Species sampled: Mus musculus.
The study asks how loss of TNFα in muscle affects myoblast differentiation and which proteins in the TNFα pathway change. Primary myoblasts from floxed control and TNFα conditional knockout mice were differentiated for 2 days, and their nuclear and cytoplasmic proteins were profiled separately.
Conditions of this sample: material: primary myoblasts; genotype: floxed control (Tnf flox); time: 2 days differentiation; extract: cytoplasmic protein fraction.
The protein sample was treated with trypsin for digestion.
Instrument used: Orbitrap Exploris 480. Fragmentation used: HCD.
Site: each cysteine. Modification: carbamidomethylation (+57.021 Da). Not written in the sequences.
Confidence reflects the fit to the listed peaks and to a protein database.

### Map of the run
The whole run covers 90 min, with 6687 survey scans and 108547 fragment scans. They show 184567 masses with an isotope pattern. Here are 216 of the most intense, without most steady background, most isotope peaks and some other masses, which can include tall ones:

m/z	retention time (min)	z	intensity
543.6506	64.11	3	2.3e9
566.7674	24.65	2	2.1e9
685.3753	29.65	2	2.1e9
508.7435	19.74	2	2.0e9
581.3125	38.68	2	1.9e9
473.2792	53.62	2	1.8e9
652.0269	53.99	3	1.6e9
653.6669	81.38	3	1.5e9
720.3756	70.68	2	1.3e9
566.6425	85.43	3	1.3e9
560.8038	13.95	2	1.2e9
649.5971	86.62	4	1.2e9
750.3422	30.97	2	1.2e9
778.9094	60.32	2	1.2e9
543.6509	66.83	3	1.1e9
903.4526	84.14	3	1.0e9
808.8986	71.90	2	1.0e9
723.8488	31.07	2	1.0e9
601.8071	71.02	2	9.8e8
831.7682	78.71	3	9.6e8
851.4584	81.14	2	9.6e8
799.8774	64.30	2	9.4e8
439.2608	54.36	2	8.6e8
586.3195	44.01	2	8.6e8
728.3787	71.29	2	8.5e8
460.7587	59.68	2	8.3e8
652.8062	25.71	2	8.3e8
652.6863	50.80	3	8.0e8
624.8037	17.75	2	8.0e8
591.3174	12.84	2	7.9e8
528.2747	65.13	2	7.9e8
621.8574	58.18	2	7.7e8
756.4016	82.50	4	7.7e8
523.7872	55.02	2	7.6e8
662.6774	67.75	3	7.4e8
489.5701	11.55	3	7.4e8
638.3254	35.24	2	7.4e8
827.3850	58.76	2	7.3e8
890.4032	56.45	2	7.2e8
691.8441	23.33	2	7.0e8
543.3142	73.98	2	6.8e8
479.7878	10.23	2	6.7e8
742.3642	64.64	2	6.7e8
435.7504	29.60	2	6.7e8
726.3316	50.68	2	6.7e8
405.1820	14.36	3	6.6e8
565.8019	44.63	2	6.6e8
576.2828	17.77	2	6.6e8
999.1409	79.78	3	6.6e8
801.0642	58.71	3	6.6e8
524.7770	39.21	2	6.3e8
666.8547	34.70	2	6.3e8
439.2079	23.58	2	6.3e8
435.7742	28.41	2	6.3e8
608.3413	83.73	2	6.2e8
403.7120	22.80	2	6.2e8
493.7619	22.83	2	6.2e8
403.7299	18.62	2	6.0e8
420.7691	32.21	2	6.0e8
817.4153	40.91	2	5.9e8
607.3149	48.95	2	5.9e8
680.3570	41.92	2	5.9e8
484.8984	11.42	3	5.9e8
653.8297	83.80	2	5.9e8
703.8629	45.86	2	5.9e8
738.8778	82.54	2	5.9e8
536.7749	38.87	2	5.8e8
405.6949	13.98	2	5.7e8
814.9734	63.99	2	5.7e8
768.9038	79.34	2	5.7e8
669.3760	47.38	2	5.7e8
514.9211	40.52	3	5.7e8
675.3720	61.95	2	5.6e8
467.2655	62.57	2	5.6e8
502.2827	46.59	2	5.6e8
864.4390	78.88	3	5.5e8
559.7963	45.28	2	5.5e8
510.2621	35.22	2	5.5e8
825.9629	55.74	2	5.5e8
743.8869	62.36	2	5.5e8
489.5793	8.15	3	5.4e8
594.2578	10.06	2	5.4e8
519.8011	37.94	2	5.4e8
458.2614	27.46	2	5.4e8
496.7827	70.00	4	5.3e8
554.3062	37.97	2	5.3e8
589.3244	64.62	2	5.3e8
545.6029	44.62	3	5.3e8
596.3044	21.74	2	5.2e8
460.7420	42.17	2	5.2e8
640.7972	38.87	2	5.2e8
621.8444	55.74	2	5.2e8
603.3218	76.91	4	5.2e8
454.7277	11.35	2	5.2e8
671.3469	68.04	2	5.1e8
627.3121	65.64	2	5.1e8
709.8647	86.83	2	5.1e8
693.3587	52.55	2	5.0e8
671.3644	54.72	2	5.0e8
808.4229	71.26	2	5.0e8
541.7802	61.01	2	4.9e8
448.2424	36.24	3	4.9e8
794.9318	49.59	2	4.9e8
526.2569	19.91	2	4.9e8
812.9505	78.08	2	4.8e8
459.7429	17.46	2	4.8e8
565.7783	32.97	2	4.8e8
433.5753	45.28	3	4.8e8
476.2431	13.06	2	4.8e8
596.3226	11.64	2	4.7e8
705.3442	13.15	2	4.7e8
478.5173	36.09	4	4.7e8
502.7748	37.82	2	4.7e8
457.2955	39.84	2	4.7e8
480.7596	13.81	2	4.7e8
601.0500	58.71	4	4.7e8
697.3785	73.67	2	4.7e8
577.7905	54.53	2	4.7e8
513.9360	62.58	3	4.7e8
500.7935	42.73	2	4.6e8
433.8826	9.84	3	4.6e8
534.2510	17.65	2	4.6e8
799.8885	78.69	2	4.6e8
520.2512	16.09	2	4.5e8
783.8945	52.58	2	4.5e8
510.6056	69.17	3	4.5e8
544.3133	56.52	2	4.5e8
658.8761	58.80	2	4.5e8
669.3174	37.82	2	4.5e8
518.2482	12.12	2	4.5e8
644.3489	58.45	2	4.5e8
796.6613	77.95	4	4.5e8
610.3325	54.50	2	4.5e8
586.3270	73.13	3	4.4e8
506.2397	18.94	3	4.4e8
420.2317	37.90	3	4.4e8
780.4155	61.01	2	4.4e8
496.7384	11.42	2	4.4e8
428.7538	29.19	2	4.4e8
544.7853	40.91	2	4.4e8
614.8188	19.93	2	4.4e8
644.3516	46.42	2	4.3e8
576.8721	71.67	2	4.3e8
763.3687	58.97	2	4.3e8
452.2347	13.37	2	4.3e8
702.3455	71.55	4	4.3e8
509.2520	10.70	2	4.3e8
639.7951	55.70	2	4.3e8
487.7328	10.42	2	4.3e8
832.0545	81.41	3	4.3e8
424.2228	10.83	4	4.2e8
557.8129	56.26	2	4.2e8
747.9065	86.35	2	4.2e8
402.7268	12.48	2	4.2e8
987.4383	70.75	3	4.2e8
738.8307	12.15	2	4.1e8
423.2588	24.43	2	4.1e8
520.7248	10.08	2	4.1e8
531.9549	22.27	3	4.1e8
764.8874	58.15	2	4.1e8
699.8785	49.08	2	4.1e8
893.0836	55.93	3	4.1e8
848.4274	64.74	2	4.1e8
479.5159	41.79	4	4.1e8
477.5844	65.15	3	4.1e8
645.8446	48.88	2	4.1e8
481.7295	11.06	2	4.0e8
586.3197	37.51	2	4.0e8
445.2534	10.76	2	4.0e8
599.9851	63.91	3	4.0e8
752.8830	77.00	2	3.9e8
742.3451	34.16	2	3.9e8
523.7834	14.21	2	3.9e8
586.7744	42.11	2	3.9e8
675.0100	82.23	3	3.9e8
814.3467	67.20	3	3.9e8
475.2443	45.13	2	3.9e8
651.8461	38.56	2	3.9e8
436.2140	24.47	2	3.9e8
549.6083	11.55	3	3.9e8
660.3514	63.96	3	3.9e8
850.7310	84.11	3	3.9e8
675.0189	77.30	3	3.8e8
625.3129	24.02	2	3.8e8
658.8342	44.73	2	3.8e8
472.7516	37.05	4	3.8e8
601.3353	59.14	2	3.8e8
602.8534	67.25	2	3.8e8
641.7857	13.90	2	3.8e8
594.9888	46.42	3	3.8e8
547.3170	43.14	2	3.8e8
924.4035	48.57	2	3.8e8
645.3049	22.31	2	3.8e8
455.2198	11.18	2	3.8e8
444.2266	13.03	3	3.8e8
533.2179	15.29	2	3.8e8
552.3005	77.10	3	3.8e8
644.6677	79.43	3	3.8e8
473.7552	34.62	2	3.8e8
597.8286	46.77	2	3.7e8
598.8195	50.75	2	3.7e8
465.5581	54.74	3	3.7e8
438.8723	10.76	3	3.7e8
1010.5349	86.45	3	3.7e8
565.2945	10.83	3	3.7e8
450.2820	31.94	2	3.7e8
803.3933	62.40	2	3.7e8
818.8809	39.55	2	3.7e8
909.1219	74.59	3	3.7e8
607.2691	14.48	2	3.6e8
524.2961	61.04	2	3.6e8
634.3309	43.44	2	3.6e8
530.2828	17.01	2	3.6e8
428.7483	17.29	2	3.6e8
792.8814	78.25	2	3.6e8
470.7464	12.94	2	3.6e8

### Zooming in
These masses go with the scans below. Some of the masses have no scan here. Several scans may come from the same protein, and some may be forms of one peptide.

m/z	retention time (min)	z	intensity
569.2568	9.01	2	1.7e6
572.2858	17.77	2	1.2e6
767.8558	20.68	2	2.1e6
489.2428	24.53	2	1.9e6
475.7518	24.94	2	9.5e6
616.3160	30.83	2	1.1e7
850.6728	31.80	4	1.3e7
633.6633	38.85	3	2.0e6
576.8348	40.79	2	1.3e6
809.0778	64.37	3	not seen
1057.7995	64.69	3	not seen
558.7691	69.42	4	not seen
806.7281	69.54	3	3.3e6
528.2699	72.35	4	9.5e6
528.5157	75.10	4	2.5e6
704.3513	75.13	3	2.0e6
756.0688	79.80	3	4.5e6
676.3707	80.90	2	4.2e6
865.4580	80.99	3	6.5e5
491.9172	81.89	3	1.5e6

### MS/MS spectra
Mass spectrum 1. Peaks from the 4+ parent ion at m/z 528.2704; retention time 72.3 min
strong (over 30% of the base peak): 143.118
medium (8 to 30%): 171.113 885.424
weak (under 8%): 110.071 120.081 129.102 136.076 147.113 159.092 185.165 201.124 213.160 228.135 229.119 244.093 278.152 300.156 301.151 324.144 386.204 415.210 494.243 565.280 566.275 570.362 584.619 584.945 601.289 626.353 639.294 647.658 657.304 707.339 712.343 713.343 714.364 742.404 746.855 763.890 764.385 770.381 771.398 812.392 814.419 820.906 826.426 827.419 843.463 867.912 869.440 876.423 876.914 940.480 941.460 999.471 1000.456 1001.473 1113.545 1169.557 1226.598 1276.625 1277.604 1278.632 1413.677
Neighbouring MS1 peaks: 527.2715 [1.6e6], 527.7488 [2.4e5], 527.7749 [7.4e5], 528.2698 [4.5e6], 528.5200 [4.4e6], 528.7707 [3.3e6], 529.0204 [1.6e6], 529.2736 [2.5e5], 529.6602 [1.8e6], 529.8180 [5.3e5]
Candidates, best first:
- GIGIENIHYLNDGLWHMK (confidence 0.99)
Labelled peaks:
m/z 110.071: immonium H
m/z 129.102: y1-H2O
m/z 136.076: immonium Y
m/z 143.118: a2
m/z 147.113: y1
m/z 159.092: immonium W
m/z 171.113: b2
m/z 228.135: b3
m/z 244.093: int(EN)
m/z 278.152: y2
m/z 300.156: int(GIE)
m/z 301.151: y4++
m/z 324.144: int(WH)
m/z 386.204: y6++
m/z 415.210: y3
m/z 601.289: y4
m/z 707.339: y11++
m/z 714.364: y5
m/z 763.890: y12++
m/z 764.385: y12++ iso1
m/z 771.398: y6
m/z 812.392: y13-NH3++
m/z 820.906: y13++
m/z 876.423: y14-H2O++
m/z 876.914: y14-NH3++
m/z 885.424: y14++
m/z 1000.456: y8
m/z 1113.545: y9
m/z 1276.625: y10
m/z 1413.677: y11

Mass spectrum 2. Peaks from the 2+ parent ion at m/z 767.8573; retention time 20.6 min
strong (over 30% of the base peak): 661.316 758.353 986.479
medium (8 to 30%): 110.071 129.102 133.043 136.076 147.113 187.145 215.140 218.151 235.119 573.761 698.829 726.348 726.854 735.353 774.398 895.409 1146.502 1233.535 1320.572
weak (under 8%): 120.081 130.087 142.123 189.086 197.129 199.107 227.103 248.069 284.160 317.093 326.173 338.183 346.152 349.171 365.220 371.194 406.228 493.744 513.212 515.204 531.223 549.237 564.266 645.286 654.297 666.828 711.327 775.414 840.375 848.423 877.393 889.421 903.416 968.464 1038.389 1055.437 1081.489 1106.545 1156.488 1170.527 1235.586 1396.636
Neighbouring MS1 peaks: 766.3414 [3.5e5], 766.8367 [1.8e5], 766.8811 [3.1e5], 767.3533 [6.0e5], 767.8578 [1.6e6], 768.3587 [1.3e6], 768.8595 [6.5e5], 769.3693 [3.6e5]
Candidates, best first:
- LTSSCPDLPSQSDK (confidence 0.99)
Labelled peaks:
m/z 129.102: y1-H2O
m/z 130.087: y1-NH3
m/z 133.043: immonium C(cam)
m/z 147.113: y1
m/z 187.145: a2
m/z 189.086: int(TS)
m/z 197.129: b2-H2O
m/z 215.140: b2
m/z 248.069: int(SC)
m/z 284.160: b3-H2O
m/z 326.173: int(PDL)
m/z 349.171: y3
m/z 371.194: b4-H2O
m/z 493.744: y9++
m/z 531.223: b5-H2O
m/z 549.237: b5
m/z 564.266: y5
m/z 573.761: y10++
m/z 661.316: y6
m/z 711.327: y13++
m/z 774.398: y7
m/z 889.421: y8
m/z 968.464: y9-H2O
m/z 986.479: y9
m/z 1146.502: y10
m/z 1233.535: y11
m/z 1320.572: y12

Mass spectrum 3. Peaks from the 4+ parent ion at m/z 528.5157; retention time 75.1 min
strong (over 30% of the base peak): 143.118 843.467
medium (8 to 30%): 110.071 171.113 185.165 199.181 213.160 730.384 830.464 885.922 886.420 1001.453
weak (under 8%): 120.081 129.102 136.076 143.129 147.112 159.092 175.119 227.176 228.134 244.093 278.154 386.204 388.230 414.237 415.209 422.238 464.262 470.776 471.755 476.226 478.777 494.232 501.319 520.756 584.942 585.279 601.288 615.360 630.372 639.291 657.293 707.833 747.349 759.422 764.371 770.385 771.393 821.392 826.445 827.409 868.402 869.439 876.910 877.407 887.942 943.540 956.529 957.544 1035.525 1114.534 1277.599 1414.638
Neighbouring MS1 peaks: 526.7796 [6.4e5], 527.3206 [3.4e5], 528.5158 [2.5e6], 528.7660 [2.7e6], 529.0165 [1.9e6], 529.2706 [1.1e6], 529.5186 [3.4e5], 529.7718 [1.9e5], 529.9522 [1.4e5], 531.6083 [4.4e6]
Relative to scan 1, the neutral mass is about 0.98 Da heavier. Shared peaks include that scan's b2, b3, y1, y2, y3, y4, y6 and y6++. Moved by the same mass, divided by the ion's charge: that scan's y8 to 1001.453, y9 to 1114.534, y10 to 1277.599, y11 to 1414.638, y11++ to 707.833.
Candidates, best first:
- GIGIENIHYLN(deam)DGLWHMK (confidence 0.99)
Labelled peaks:
m/z 110.071: immonium H
m/z 129.102: y1-H2O
m/z 136.076: immonium Y
m/z 143.118: a2
m/z 147.112: y1
m/z 159.092: immonium W
m/z 171.113: b2
m/z 228.134: b3
m/z 244.093: int(EN)
m/z 278.154: y2
m/z 386.204: y6++
m/z 415.209: y3
m/z 494.232: int(ENIH)
m/z 601.288: y4
m/z 639.291: y10++
m/z 707.833: y11++
m/z 764.371: y12++
m/z 771.393: y6
m/z 821.392: y13++
m/z 868.402: y7-H2O
m/z 876.910: y14-H2O++
m/z 877.407: y14-NH3++
m/z 885.922: y14++
m/z 886.420: y7
m/z 1001.453: y8
m/z 1114.534: y9
m/z 1277.599: y10
m/z 1414.638: y11

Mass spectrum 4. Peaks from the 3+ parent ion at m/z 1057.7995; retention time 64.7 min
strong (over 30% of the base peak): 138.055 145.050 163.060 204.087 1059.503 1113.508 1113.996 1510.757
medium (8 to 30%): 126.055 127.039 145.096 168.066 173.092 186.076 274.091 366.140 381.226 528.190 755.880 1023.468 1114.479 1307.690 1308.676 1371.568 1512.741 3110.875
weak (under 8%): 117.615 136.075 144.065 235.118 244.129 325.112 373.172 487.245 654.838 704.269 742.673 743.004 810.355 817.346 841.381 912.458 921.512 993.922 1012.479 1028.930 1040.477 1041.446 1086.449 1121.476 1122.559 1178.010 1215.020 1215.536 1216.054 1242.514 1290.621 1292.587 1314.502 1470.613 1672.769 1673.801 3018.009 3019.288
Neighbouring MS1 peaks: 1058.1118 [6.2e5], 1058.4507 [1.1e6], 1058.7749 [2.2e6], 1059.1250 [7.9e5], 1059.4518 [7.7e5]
Candidates, best first:
- TAAESEDILANAN(deam)GDDLVEDDEMEEIPHK (confidence 0.80)
Labelled peaks:
m/z 145.096: a2
m/z 173.092: b2
m/z 244.129: b3
m/z 373.172: b4
m/z 381.226: y3
m/z 704.269: b7
m/z 817.346: b8
m/z 841.381: y14-NH3++
m/z 1012.479: y8
m/z 1028.930: y18++
m/z 1121.476: y20++
m/z 1178.010: y21++
m/z 1242.514: y10
m/z 1371.568: y11
m/z 1470.613: y12

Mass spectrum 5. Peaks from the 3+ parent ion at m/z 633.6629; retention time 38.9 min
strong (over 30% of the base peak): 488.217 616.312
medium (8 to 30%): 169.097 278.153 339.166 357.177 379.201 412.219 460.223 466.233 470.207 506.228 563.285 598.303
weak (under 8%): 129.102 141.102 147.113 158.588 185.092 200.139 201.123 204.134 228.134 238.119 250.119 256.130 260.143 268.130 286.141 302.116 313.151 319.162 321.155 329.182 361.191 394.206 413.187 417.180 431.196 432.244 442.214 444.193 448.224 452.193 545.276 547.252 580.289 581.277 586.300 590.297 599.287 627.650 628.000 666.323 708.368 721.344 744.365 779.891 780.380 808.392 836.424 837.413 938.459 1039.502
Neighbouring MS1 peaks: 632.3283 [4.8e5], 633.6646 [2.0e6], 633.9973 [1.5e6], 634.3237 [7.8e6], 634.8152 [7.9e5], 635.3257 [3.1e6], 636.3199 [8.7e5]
Candidates, best first:
- QVIAGVGTLEQEHAQYR (confidence 0.90)
Labelled peaks:
m/z 200.139: a2
m/z 228.134: b2
m/z 321.155: y2-NH3
m/z 466.233: y3
m/z 627.650: parent-H2O+++
m/z 666.323: y11++
m/z 708.368: b14-H2O++
m/z 744.365: y13++
m/z 779.891: y14++
m/z 836.424: y15++

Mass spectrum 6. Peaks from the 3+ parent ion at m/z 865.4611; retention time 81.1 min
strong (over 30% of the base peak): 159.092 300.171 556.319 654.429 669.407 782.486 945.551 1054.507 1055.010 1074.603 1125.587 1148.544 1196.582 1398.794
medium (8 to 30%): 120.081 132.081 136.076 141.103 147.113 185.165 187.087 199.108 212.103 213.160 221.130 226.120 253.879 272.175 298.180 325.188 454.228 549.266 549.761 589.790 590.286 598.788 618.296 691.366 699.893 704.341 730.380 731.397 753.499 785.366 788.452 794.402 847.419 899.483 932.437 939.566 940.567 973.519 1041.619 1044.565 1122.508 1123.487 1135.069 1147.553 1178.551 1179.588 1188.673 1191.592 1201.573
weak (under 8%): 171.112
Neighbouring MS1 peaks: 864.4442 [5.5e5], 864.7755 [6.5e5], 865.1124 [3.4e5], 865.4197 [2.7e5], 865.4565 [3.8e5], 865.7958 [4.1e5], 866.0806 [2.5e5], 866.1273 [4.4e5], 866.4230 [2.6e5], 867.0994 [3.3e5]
Candidates, best first:
- TPVDDKEPQSVPNIEYLLPNIGR (confidence 0.90)
Labelled peaks:
m/z 136.076: immonium Y
m/z 171.112: a2
m/z 199.108: b2
m/z 212.103: int(PN)
m/z 226.120: int(PQ)
m/z 298.180: b3
m/z 325.188: int(PNI)
m/z 454.228: int(PNIE)
m/z 549.266: b10++
m/z 556.319: y5
m/z 589.790: b11-H2O++
m/z 590.286: b11-NH3++
m/z 598.788: b11++
m/z 669.407: y6
m/z 691.366: y12-NH3++
m/z 699.893: y12++
m/z 704.341: b13++
m/z 730.380: int(PNIEYL)
m/z 782.486: y7
m/z 785.366: b7
m/z 945.551: y8
m/z 1074.603: y9
m/z 1125.587: b20++
m/z 1178.551: b11-H2O
m/z 1196.582: b11
m/z 1398.794: y12

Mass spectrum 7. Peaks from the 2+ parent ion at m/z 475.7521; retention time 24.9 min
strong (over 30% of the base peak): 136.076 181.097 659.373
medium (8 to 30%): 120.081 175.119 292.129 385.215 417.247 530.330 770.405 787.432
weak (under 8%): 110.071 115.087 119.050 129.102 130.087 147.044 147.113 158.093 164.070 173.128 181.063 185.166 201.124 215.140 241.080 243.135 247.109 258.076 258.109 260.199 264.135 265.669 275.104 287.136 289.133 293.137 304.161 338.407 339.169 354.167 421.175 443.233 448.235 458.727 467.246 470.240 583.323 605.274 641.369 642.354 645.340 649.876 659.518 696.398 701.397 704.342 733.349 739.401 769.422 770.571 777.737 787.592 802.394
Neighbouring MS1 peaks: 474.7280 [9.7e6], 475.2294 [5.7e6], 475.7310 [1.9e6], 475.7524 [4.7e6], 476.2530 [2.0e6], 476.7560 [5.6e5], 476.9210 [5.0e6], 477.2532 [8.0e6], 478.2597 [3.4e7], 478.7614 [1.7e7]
Candidates, best first:
- YQELLER (confidence 0.99)
Labelled peaks:
m/z 136.076: immonium Y
m/z 158.093: y1-NH3
m/z 175.119: y1
m/z 215.140: int(EL-CO)
m/z 243.135: int(EL)
m/z 258.109: int(QE)
m/z 264.135: a2
m/z 265.669: y4++
m/z 275.104: b2-NH3
m/z 287.136: y2-NH3
m/z 292.129: b2
m/z 304.161: y2
m/z 385.215: y6-H2O++
m/z 417.247: y3
m/z 421.175: b3
m/z 530.330: y4
m/z 641.369: y5-H2O
m/z 659.373: y5
m/z 769.422: y6-H2O
m/z 770.405: y6-NH3
m/z 787.432: y6

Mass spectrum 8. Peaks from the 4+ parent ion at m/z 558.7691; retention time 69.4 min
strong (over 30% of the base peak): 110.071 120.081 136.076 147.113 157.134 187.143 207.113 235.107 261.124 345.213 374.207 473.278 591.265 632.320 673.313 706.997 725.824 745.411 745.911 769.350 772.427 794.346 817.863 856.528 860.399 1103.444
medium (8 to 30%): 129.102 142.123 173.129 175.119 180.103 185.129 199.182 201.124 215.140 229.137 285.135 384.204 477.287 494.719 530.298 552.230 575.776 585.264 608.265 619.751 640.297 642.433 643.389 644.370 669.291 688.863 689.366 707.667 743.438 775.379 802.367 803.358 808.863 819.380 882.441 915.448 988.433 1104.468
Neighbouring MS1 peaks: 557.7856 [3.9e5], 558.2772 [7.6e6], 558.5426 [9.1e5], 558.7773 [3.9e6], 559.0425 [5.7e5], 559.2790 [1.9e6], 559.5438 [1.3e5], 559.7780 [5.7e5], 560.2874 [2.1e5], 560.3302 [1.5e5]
Candidates, best first:
- LTVFHPSAYLN(deam)GHWLCCR (confidence 0.99)
Labelled peaks:
m/z 110.071: immonium H
m/z 120.081: immonium F
m/z 136.076: immonium Y
m/z 175.119: y1
m/z 187.143: a2
m/z 215.140: b2
m/z 384.204: int(VFH)
m/z 494.719: y7++
m/z 552.230: y8++
m/z 591.265: y14+++
m/z 608.265: y4
m/z 640.297: y15+++
m/z 673.313: y16+++
m/z 706.997: y17+++
m/z 725.824: y11++
m/z 769.350: y12++
m/z 794.346: y5
m/z 808.863: y13-H2O++
m/z 817.863: y13++
m/z 988.433: y7
m/z 1103.444: y8

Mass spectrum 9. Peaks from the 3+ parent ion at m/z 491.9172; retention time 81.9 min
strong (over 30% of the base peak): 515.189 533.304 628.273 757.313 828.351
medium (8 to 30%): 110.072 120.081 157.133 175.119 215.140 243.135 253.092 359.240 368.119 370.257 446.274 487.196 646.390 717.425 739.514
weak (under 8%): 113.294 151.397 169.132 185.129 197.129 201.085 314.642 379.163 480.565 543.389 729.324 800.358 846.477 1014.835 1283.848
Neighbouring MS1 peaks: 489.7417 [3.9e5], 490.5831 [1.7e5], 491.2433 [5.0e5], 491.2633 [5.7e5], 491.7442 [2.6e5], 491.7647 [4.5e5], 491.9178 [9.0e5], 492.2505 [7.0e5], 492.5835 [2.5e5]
Candidates, best first:
- HDDFLEAISSALR (confidence 0.99)
Labelled peaks:
m/z 110.072: immonium H
m/z 120.081: immonium F
m/z 157.133: int(AI-CO)
m/z 175.119: y1
m/z 185.129: int(AI)
m/z 201.085: int(EA)
m/z 215.140: int(LE-CO)
m/z 243.135: int(LE)
m/z 253.092: b2
m/z 314.642: b5++
m/z 359.240: y3
m/z 368.119: b3
m/z 379.163: b6++
m/z 446.274: y4
m/z 487.196: a4
m/z 515.189: b4
m/z 533.304: y5
m/z 628.273: b5
m/z 646.390: y6
m/z 717.425: y7
m/z 729.324: a6
m/z 757.313: b6
m/z 800.358: a7
m/z 828.351: b7
m/z 846.477: y8

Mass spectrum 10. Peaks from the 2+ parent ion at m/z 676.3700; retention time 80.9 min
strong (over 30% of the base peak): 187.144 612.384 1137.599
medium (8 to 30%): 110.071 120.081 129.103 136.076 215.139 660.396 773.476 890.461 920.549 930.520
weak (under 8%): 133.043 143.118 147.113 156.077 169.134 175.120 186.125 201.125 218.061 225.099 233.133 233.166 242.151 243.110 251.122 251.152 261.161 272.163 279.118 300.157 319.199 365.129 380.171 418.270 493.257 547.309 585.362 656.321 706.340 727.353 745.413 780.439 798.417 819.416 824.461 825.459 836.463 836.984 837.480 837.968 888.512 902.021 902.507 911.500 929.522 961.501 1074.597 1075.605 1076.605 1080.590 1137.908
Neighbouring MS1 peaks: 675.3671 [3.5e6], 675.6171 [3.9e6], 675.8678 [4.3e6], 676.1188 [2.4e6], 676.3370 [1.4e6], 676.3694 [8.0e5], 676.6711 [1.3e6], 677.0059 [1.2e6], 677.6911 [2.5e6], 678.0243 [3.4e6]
Candidates, best first:
- TIGCFLLEVATK (confidence 0.99)
Labelled peaks:
m/z 120.081: immonium F
m/z 129.103: y1-H2O
m/z 133.043: immonium C(cam)
m/z 147.113: y1
m/z 187.144: a2
m/z 215.139: b2
m/z 218.061: int(GC)
m/z 233.166: int(FL-CO)
m/z 261.161: int(FL)
m/z 272.163: b3
m/z 300.157: int(EVA)
m/z 319.199: y3
m/z 365.129: int(GCF)
m/z 418.270: y4
m/z 547.309: y5
m/z 660.396: y6
m/z 773.476: y7
m/z 920.549: y8
m/z 1080.590: y9
m/z 1137.599: y10

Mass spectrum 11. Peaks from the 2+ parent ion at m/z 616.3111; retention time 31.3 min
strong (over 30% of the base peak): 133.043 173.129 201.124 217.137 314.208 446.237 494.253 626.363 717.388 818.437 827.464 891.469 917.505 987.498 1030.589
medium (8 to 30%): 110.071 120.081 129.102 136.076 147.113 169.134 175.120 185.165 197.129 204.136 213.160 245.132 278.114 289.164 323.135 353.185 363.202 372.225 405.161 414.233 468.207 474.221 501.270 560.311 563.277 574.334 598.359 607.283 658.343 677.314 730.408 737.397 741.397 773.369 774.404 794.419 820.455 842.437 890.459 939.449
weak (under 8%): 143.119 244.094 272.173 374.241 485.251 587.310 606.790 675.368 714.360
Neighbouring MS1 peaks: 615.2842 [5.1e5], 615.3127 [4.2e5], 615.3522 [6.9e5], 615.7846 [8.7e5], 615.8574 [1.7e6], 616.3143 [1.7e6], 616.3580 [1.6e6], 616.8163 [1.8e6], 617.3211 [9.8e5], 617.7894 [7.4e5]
Candidates, best first:
- IMCPGLTSPGAK (confidence 0.99)
Labelled peaks:
m/z 129.102: y1-H2O
m/z 133.043: immonium C(cam)
m/z 147.113: y1
m/z 201.124: y2-NH3
m/z 217.137: a2
m/z 245.132: b2
m/z 372.225: y4
m/z 405.161: b3
m/z 414.233: y9++
m/z 485.251: y10-H2O++
m/z 494.253: y10++
m/z 560.311: y6
m/z 730.408: y8
m/z 773.369: b7
m/z 827.464: y9
m/z 939.449: b9-H2O
m/z 987.498: y10

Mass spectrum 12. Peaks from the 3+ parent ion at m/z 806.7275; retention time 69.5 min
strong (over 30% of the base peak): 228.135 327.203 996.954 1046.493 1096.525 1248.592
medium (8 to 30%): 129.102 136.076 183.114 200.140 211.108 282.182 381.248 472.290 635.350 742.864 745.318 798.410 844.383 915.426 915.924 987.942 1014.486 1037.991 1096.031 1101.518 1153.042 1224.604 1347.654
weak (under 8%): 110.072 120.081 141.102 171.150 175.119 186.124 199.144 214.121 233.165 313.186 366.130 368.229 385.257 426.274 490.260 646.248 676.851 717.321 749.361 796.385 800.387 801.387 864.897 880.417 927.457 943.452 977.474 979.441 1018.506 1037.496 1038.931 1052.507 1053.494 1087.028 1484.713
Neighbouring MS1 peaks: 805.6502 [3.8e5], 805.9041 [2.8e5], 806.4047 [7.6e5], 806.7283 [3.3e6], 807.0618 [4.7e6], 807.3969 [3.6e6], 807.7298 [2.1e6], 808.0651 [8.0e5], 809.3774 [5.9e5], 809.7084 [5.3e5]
Candidates, best first:
- LNVVYTEDHVFSSEYYSPLR (confidence 0.99)
Labelled peaks:
m/z 110.072: immonium H
m/z 120.081: immonium F
m/z 136.076: immonium Y
m/z 171.150: int(VV-CO)
m/z 175.119: y1
m/z 186.124: int(NV-CO)
m/z 199.144: int(VV)
m/z 200.140: a2
m/z 211.108: b2-NH3
m/z 214.121: int(NV)
m/z 228.135: b2
m/z 313.186: int(NVV)
m/z 327.203: b3
m/z 368.229: y3-NH3
m/z 385.257: y3
m/z 426.274: b4
m/z 472.290: y4
m/z 635.350: y5
m/z 742.864: y12++
m/z 798.410: y6
m/z 800.387: y13++
m/z 864.897: y14++
m/z 915.426: y15++
m/z 915.924: y15++ iso1
m/z 927.457: y7
m/z 987.942: y16-H2O++
m/z 996.954: y16++
m/z 1014.486: y8
m/z 1037.496: y17-H2O++
m/z 1037.991: y17-NH3++
m/z 1046.493: y17++
m/z 1053.494: b9-H2O
m/z 1087.028: y18-H2O++
m/z 1096.031: y18++
m/z 1096.525: y18++ iso1
m/z 1101.518: y9
m/z 1153.042: y19++
m/z 1248.592: y10
m/z 1347.654: y11
m/z 1484.713: y12

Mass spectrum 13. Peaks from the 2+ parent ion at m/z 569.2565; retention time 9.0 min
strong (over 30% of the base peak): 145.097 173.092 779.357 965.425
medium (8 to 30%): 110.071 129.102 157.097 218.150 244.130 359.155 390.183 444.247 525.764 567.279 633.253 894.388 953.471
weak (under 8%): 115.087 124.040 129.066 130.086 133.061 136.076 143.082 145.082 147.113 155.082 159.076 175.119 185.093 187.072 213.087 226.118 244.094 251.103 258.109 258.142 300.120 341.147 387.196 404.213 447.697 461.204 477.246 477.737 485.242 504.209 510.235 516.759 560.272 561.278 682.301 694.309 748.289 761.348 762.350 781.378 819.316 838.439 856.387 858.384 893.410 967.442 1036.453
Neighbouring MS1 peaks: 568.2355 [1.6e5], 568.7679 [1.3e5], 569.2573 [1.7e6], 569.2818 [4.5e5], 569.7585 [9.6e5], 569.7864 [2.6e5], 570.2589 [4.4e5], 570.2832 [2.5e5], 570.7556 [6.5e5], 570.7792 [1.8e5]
Candidates, best first:
- TAADPDYQEK (confidence 0.99)
Labelled peaks:
m/z 115.087: int(AA-CO)
m/z 129.102: y1-H2O
m/z 130.086: y1-NH3
m/z 136.076: immonium Y
m/z 143.082: int(AA)
m/z 145.097: a2
m/z 147.113: y1
m/z 155.082: b2-H2O
m/z 159.076: int(AD-CO)
m/z 173.092: b2
m/z 185.093: int(DP-CO)
m/z 187.072: int(AD)
m/z 213.087: int(DP)
m/z 226.118: b3-H2O
m/z 244.130: b3
m/z 258.109: int(QE)
m/z 258.142: y2-H2O
m/z 341.147: b4-H2O
m/z 359.155: b4
m/z 390.183: y6++
m/z 404.213: y3
m/z 447.697: y7++
m/z 504.209: int(PDYQ)
m/z 567.279: y4
m/z 633.253: int(PDYQE)
m/z 682.301: y5
m/z 761.348: y6-H2O
m/z 779.357: y6
m/z 894.388: y7
m/z 965.425: y8
m/z 1036.453: y9

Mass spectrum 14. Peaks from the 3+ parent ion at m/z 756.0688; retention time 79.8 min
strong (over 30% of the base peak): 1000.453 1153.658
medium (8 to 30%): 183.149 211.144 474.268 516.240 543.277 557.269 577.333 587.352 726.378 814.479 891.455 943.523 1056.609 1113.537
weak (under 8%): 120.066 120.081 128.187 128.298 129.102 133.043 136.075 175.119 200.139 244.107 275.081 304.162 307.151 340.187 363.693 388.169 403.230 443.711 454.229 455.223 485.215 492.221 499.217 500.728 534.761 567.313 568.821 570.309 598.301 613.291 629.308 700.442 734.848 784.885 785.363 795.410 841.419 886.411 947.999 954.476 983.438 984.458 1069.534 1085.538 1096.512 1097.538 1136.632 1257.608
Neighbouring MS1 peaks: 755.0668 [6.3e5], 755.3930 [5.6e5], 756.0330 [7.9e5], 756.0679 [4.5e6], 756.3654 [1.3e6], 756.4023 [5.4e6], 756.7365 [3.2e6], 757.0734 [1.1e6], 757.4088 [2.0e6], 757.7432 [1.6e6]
Candidates, best first:
- SKGDQPLCNIPIENILAVER (confidence 0.99)
Labelled peaks:
m/z 133.043: immonium C(cam)
m/z 175.119: y1
m/z 183.149: int(PL-CO)
m/z 211.144: int(PL)
m/z 275.081: int(CN)
m/z 304.162: y2
m/z 307.151: b6++
m/z 340.187: int(PIE)
m/z 363.693: b7++
m/z 403.230: y3
m/z 443.711: b8++
m/z 454.229: int(DQPL)
m/z 474.268: y4
m/z 485.215: int(PLCN)
m/z 492.221: b9-NH3++
m/z 499.217: b5-NH3
m/z 500.728: b9++
m/z 516.240: b5
m/z 557.269: b10++
m/z 567.313: int(PIENI)
m/z 568.821: y10-NH3++
m/z 577.333: y10++
m/z 587.352: y5
m/z 598.301: int(PLCNI)
m/z 613.291: b6
m/z 700.442: y6
m/z 726.378: b7
m/z 814.479: y7
m/z 886.411: b8
m/z 943.523: y8
m/z 1000.453: b9
m/z 1056.609: y9
m/z 1085.538: a10
m/z 1096.512: b10-NH3
m/z 1113.537: b10
m/z 1136.632: y10-NH3
m/z 1153.658: y10

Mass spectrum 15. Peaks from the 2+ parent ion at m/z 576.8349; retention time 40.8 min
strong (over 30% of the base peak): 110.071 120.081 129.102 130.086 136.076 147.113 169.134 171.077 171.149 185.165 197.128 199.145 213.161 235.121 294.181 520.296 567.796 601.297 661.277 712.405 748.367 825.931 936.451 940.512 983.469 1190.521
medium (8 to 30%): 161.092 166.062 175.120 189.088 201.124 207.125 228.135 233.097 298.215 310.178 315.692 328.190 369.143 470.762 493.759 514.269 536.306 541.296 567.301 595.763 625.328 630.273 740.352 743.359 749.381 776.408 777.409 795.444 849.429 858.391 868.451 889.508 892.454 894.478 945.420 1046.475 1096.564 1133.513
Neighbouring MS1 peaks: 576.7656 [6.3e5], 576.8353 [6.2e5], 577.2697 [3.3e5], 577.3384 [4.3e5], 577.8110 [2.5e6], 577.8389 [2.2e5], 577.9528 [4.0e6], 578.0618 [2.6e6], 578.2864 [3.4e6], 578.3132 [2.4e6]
Candidates, best first:
- IVDIHELSVK (confidence 0.99)
Labelled peaks:
m/z 110.071: immonium H
m/z 129.102: y1-H2O
m/z 130.086: y1-NH3
m/z 147.113: y1
m/z 185.165: a2
m/z 213.161: b2
m/z 310.178: b3-H2O
m/z 328.190: b3
m/z 470.762: y8++
m/z 520.296: y9++
m/z 712.405: y6
m/z 940.512: y8

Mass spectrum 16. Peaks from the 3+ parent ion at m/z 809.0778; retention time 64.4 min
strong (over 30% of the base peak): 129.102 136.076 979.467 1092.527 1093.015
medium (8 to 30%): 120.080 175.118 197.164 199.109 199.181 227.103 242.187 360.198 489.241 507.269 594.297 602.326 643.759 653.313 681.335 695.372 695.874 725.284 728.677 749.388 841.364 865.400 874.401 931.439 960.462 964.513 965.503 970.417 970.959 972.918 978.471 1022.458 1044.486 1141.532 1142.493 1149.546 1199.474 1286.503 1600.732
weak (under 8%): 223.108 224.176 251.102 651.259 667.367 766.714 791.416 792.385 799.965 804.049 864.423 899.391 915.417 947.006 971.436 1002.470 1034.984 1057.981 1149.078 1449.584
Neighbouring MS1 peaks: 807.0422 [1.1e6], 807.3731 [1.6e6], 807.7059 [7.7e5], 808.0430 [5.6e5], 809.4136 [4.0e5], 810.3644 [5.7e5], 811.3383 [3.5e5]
Candidates, best first:
- KLPEPLFTDDKYNDFIEANR (confidence 0.99)
Labelled peaks:
m/z 120.080: immonium F
m/z 136.076: immonium Y
m/z 175.118: y1
m/z 224.176: b2-H2O
m/z 242.187: b2
m/z 360.198: y3
m/z 489.241: y4
m/z 602.326: y5
m/z 728.677: y18+++
m/z 749.388: y6
m/z 864.423: y7
m/z 865.400: y14-H2O++
m/z 874.401: y14++
m/z 960.462: y8-H2O
m/z 970.959: y16-NH3++
m/z 978.471: y8
m/z 979.467: y16++
m/z 1034.984: y17-H2O++
m/z 1092.527: y18++
m/z 1141.532: y9
m/z 1149.078: y19++
m/z 1600.732: y13

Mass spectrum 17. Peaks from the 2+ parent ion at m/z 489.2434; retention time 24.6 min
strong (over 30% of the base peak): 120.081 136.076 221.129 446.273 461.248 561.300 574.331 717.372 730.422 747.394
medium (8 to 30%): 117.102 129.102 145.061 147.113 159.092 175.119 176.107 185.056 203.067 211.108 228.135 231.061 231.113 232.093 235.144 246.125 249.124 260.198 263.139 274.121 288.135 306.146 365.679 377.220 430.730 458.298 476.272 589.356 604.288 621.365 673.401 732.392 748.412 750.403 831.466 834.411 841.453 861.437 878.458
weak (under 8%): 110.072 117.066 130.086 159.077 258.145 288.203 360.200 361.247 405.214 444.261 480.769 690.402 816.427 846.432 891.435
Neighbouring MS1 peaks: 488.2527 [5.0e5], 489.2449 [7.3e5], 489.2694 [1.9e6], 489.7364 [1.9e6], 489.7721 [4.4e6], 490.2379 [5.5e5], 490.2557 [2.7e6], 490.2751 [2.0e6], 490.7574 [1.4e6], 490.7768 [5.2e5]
Candidates, best first:
- DDGTLDTLK (confidence 0.90)
Labelled peaks:
m/z 129.102: y1-H2O
m/z 130.086: y1-NH3
m/z 147.113: y1
m/z 203.067: a2
m/z 231.061: b2
m/z 260.198: y2
m/z 361.247: y3
m/z 476.272: y4
m/z 589.356: y5
m/z 690.402: y6

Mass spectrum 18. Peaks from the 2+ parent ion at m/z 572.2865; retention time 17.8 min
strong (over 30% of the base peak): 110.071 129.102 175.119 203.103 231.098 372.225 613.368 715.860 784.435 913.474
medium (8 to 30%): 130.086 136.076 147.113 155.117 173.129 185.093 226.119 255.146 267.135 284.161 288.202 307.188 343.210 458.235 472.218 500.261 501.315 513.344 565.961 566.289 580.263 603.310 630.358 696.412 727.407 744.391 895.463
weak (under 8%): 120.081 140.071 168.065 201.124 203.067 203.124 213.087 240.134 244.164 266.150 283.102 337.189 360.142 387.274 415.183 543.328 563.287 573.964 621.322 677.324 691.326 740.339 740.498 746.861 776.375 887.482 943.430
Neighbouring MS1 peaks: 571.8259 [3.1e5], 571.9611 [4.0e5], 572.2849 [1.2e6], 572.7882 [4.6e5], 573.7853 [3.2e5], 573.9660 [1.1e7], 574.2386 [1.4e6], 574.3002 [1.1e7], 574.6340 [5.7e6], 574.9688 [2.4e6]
Candidates, best first:
- TEEGNPEVLR (confidence 0.99)
Labelled peaks:
m/z 175.119: y1
m/z 203.103: a2
m/z 213.087: b2-H2O
m/z 231.098: b2
m/z 288.202: y2
m/z 307.188: y5++
m/z 360.142: b3
m/z 387.274: y3
m/z 563.287: parent-H2O++
m/z 613.368: y5
m/z 727.407: y6
m/z 784.435: y7
m/z 895.463: y8-H2O
m/z 913.474: y8

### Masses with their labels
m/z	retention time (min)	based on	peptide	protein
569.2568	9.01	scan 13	TAADPDYQEK	Paip1
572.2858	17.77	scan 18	TEEGNPEVLR	Sos1
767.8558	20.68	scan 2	LTSSCPDLPSQSDK	Stx17
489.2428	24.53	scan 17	DDGTLDTLK	Heatr3
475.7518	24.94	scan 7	YQELLER	Paip1
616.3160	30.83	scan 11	IMCPGLTSPGAK	Mcts1 (or a close relative)
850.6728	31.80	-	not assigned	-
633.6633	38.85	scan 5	QVIAGVGTLEQEHAQYR	Rasa3
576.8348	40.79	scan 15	IVDIHELSVK	Sos1
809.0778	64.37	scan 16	KLPEPLFTDDKYNDFIEANR	Arhgap23
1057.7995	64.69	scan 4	TAAESEDILANAN(deam)GDDLVEDDEMEEIPHK (uncertain)	Heatr3, if the peptide is right
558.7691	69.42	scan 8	LTVFHPSAYLN(deam)GHWLCCR	Rasa3
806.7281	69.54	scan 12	LNVVYTEDHVFSSEYYSPLR	Rasa3
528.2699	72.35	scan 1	GIGIENIHYLNDGLWHMK	Mcts1 (or a close relative)
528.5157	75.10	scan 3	GIGIENIHYLN(deam)DGLWHMK	Mcts1 (or a close relative)
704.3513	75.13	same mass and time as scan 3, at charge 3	GIGIENIHYLN(deam)DGLWHMK	Mcts1 (or a close relative)
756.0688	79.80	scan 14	SKGDQPLCNIPIENILAVER	Rasa3
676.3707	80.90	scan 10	TIGCFLLEVATK	Heatr3
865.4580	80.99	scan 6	TPVDDKEPQSVPNIEYLLPNIGR	Arhgap23
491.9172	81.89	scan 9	HDDFLEAISSALR	Heatr3

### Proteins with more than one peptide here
- Scans 1, 3 and 11: 2 peptides of Malignant T-cell-amplified sequence 1 (Mcts1, Q9DB27). These scans cover residues 111-122 and 161-178 of its 181 residues. Each could also come from a close relative.
- Scans 5, 8, 12 and 14: 4 peptides of Ras GTPase-activating protein 3 (Rasa3, Q60790). These scans cover residues 285-304, 615-634, 683-700 and 782-798 of its 834 residues.
- Scans 6 and 16: 2 peptides of Rho GTPase-activating protein 23 (Arhgap23, Q69ZH9). These scans cover residues 983-1002 and 1103-1125 of its 1483 residues.
- Scans 7 and 13: 2 peptides of Polyadenylate-binding protein-interacting protein 1 (Paip1, Q8VE62). These scans cover residues 334-350 of its 400 residues.
- Scans 9, 10 and 17: 3 peptides of HEAT repeat-containing protein 3 (Heatr3, Q8BQM4). These scans cover residues 507-519 and 572-592 of its 679 residues. Scan 4 may belong here too.
- Scans 15 and 18: 2 peptides of Son of sevenless homolog 1 (Sos1, Q62245). These scans cover residues 249-258 and 940-949 of its 1319 residues.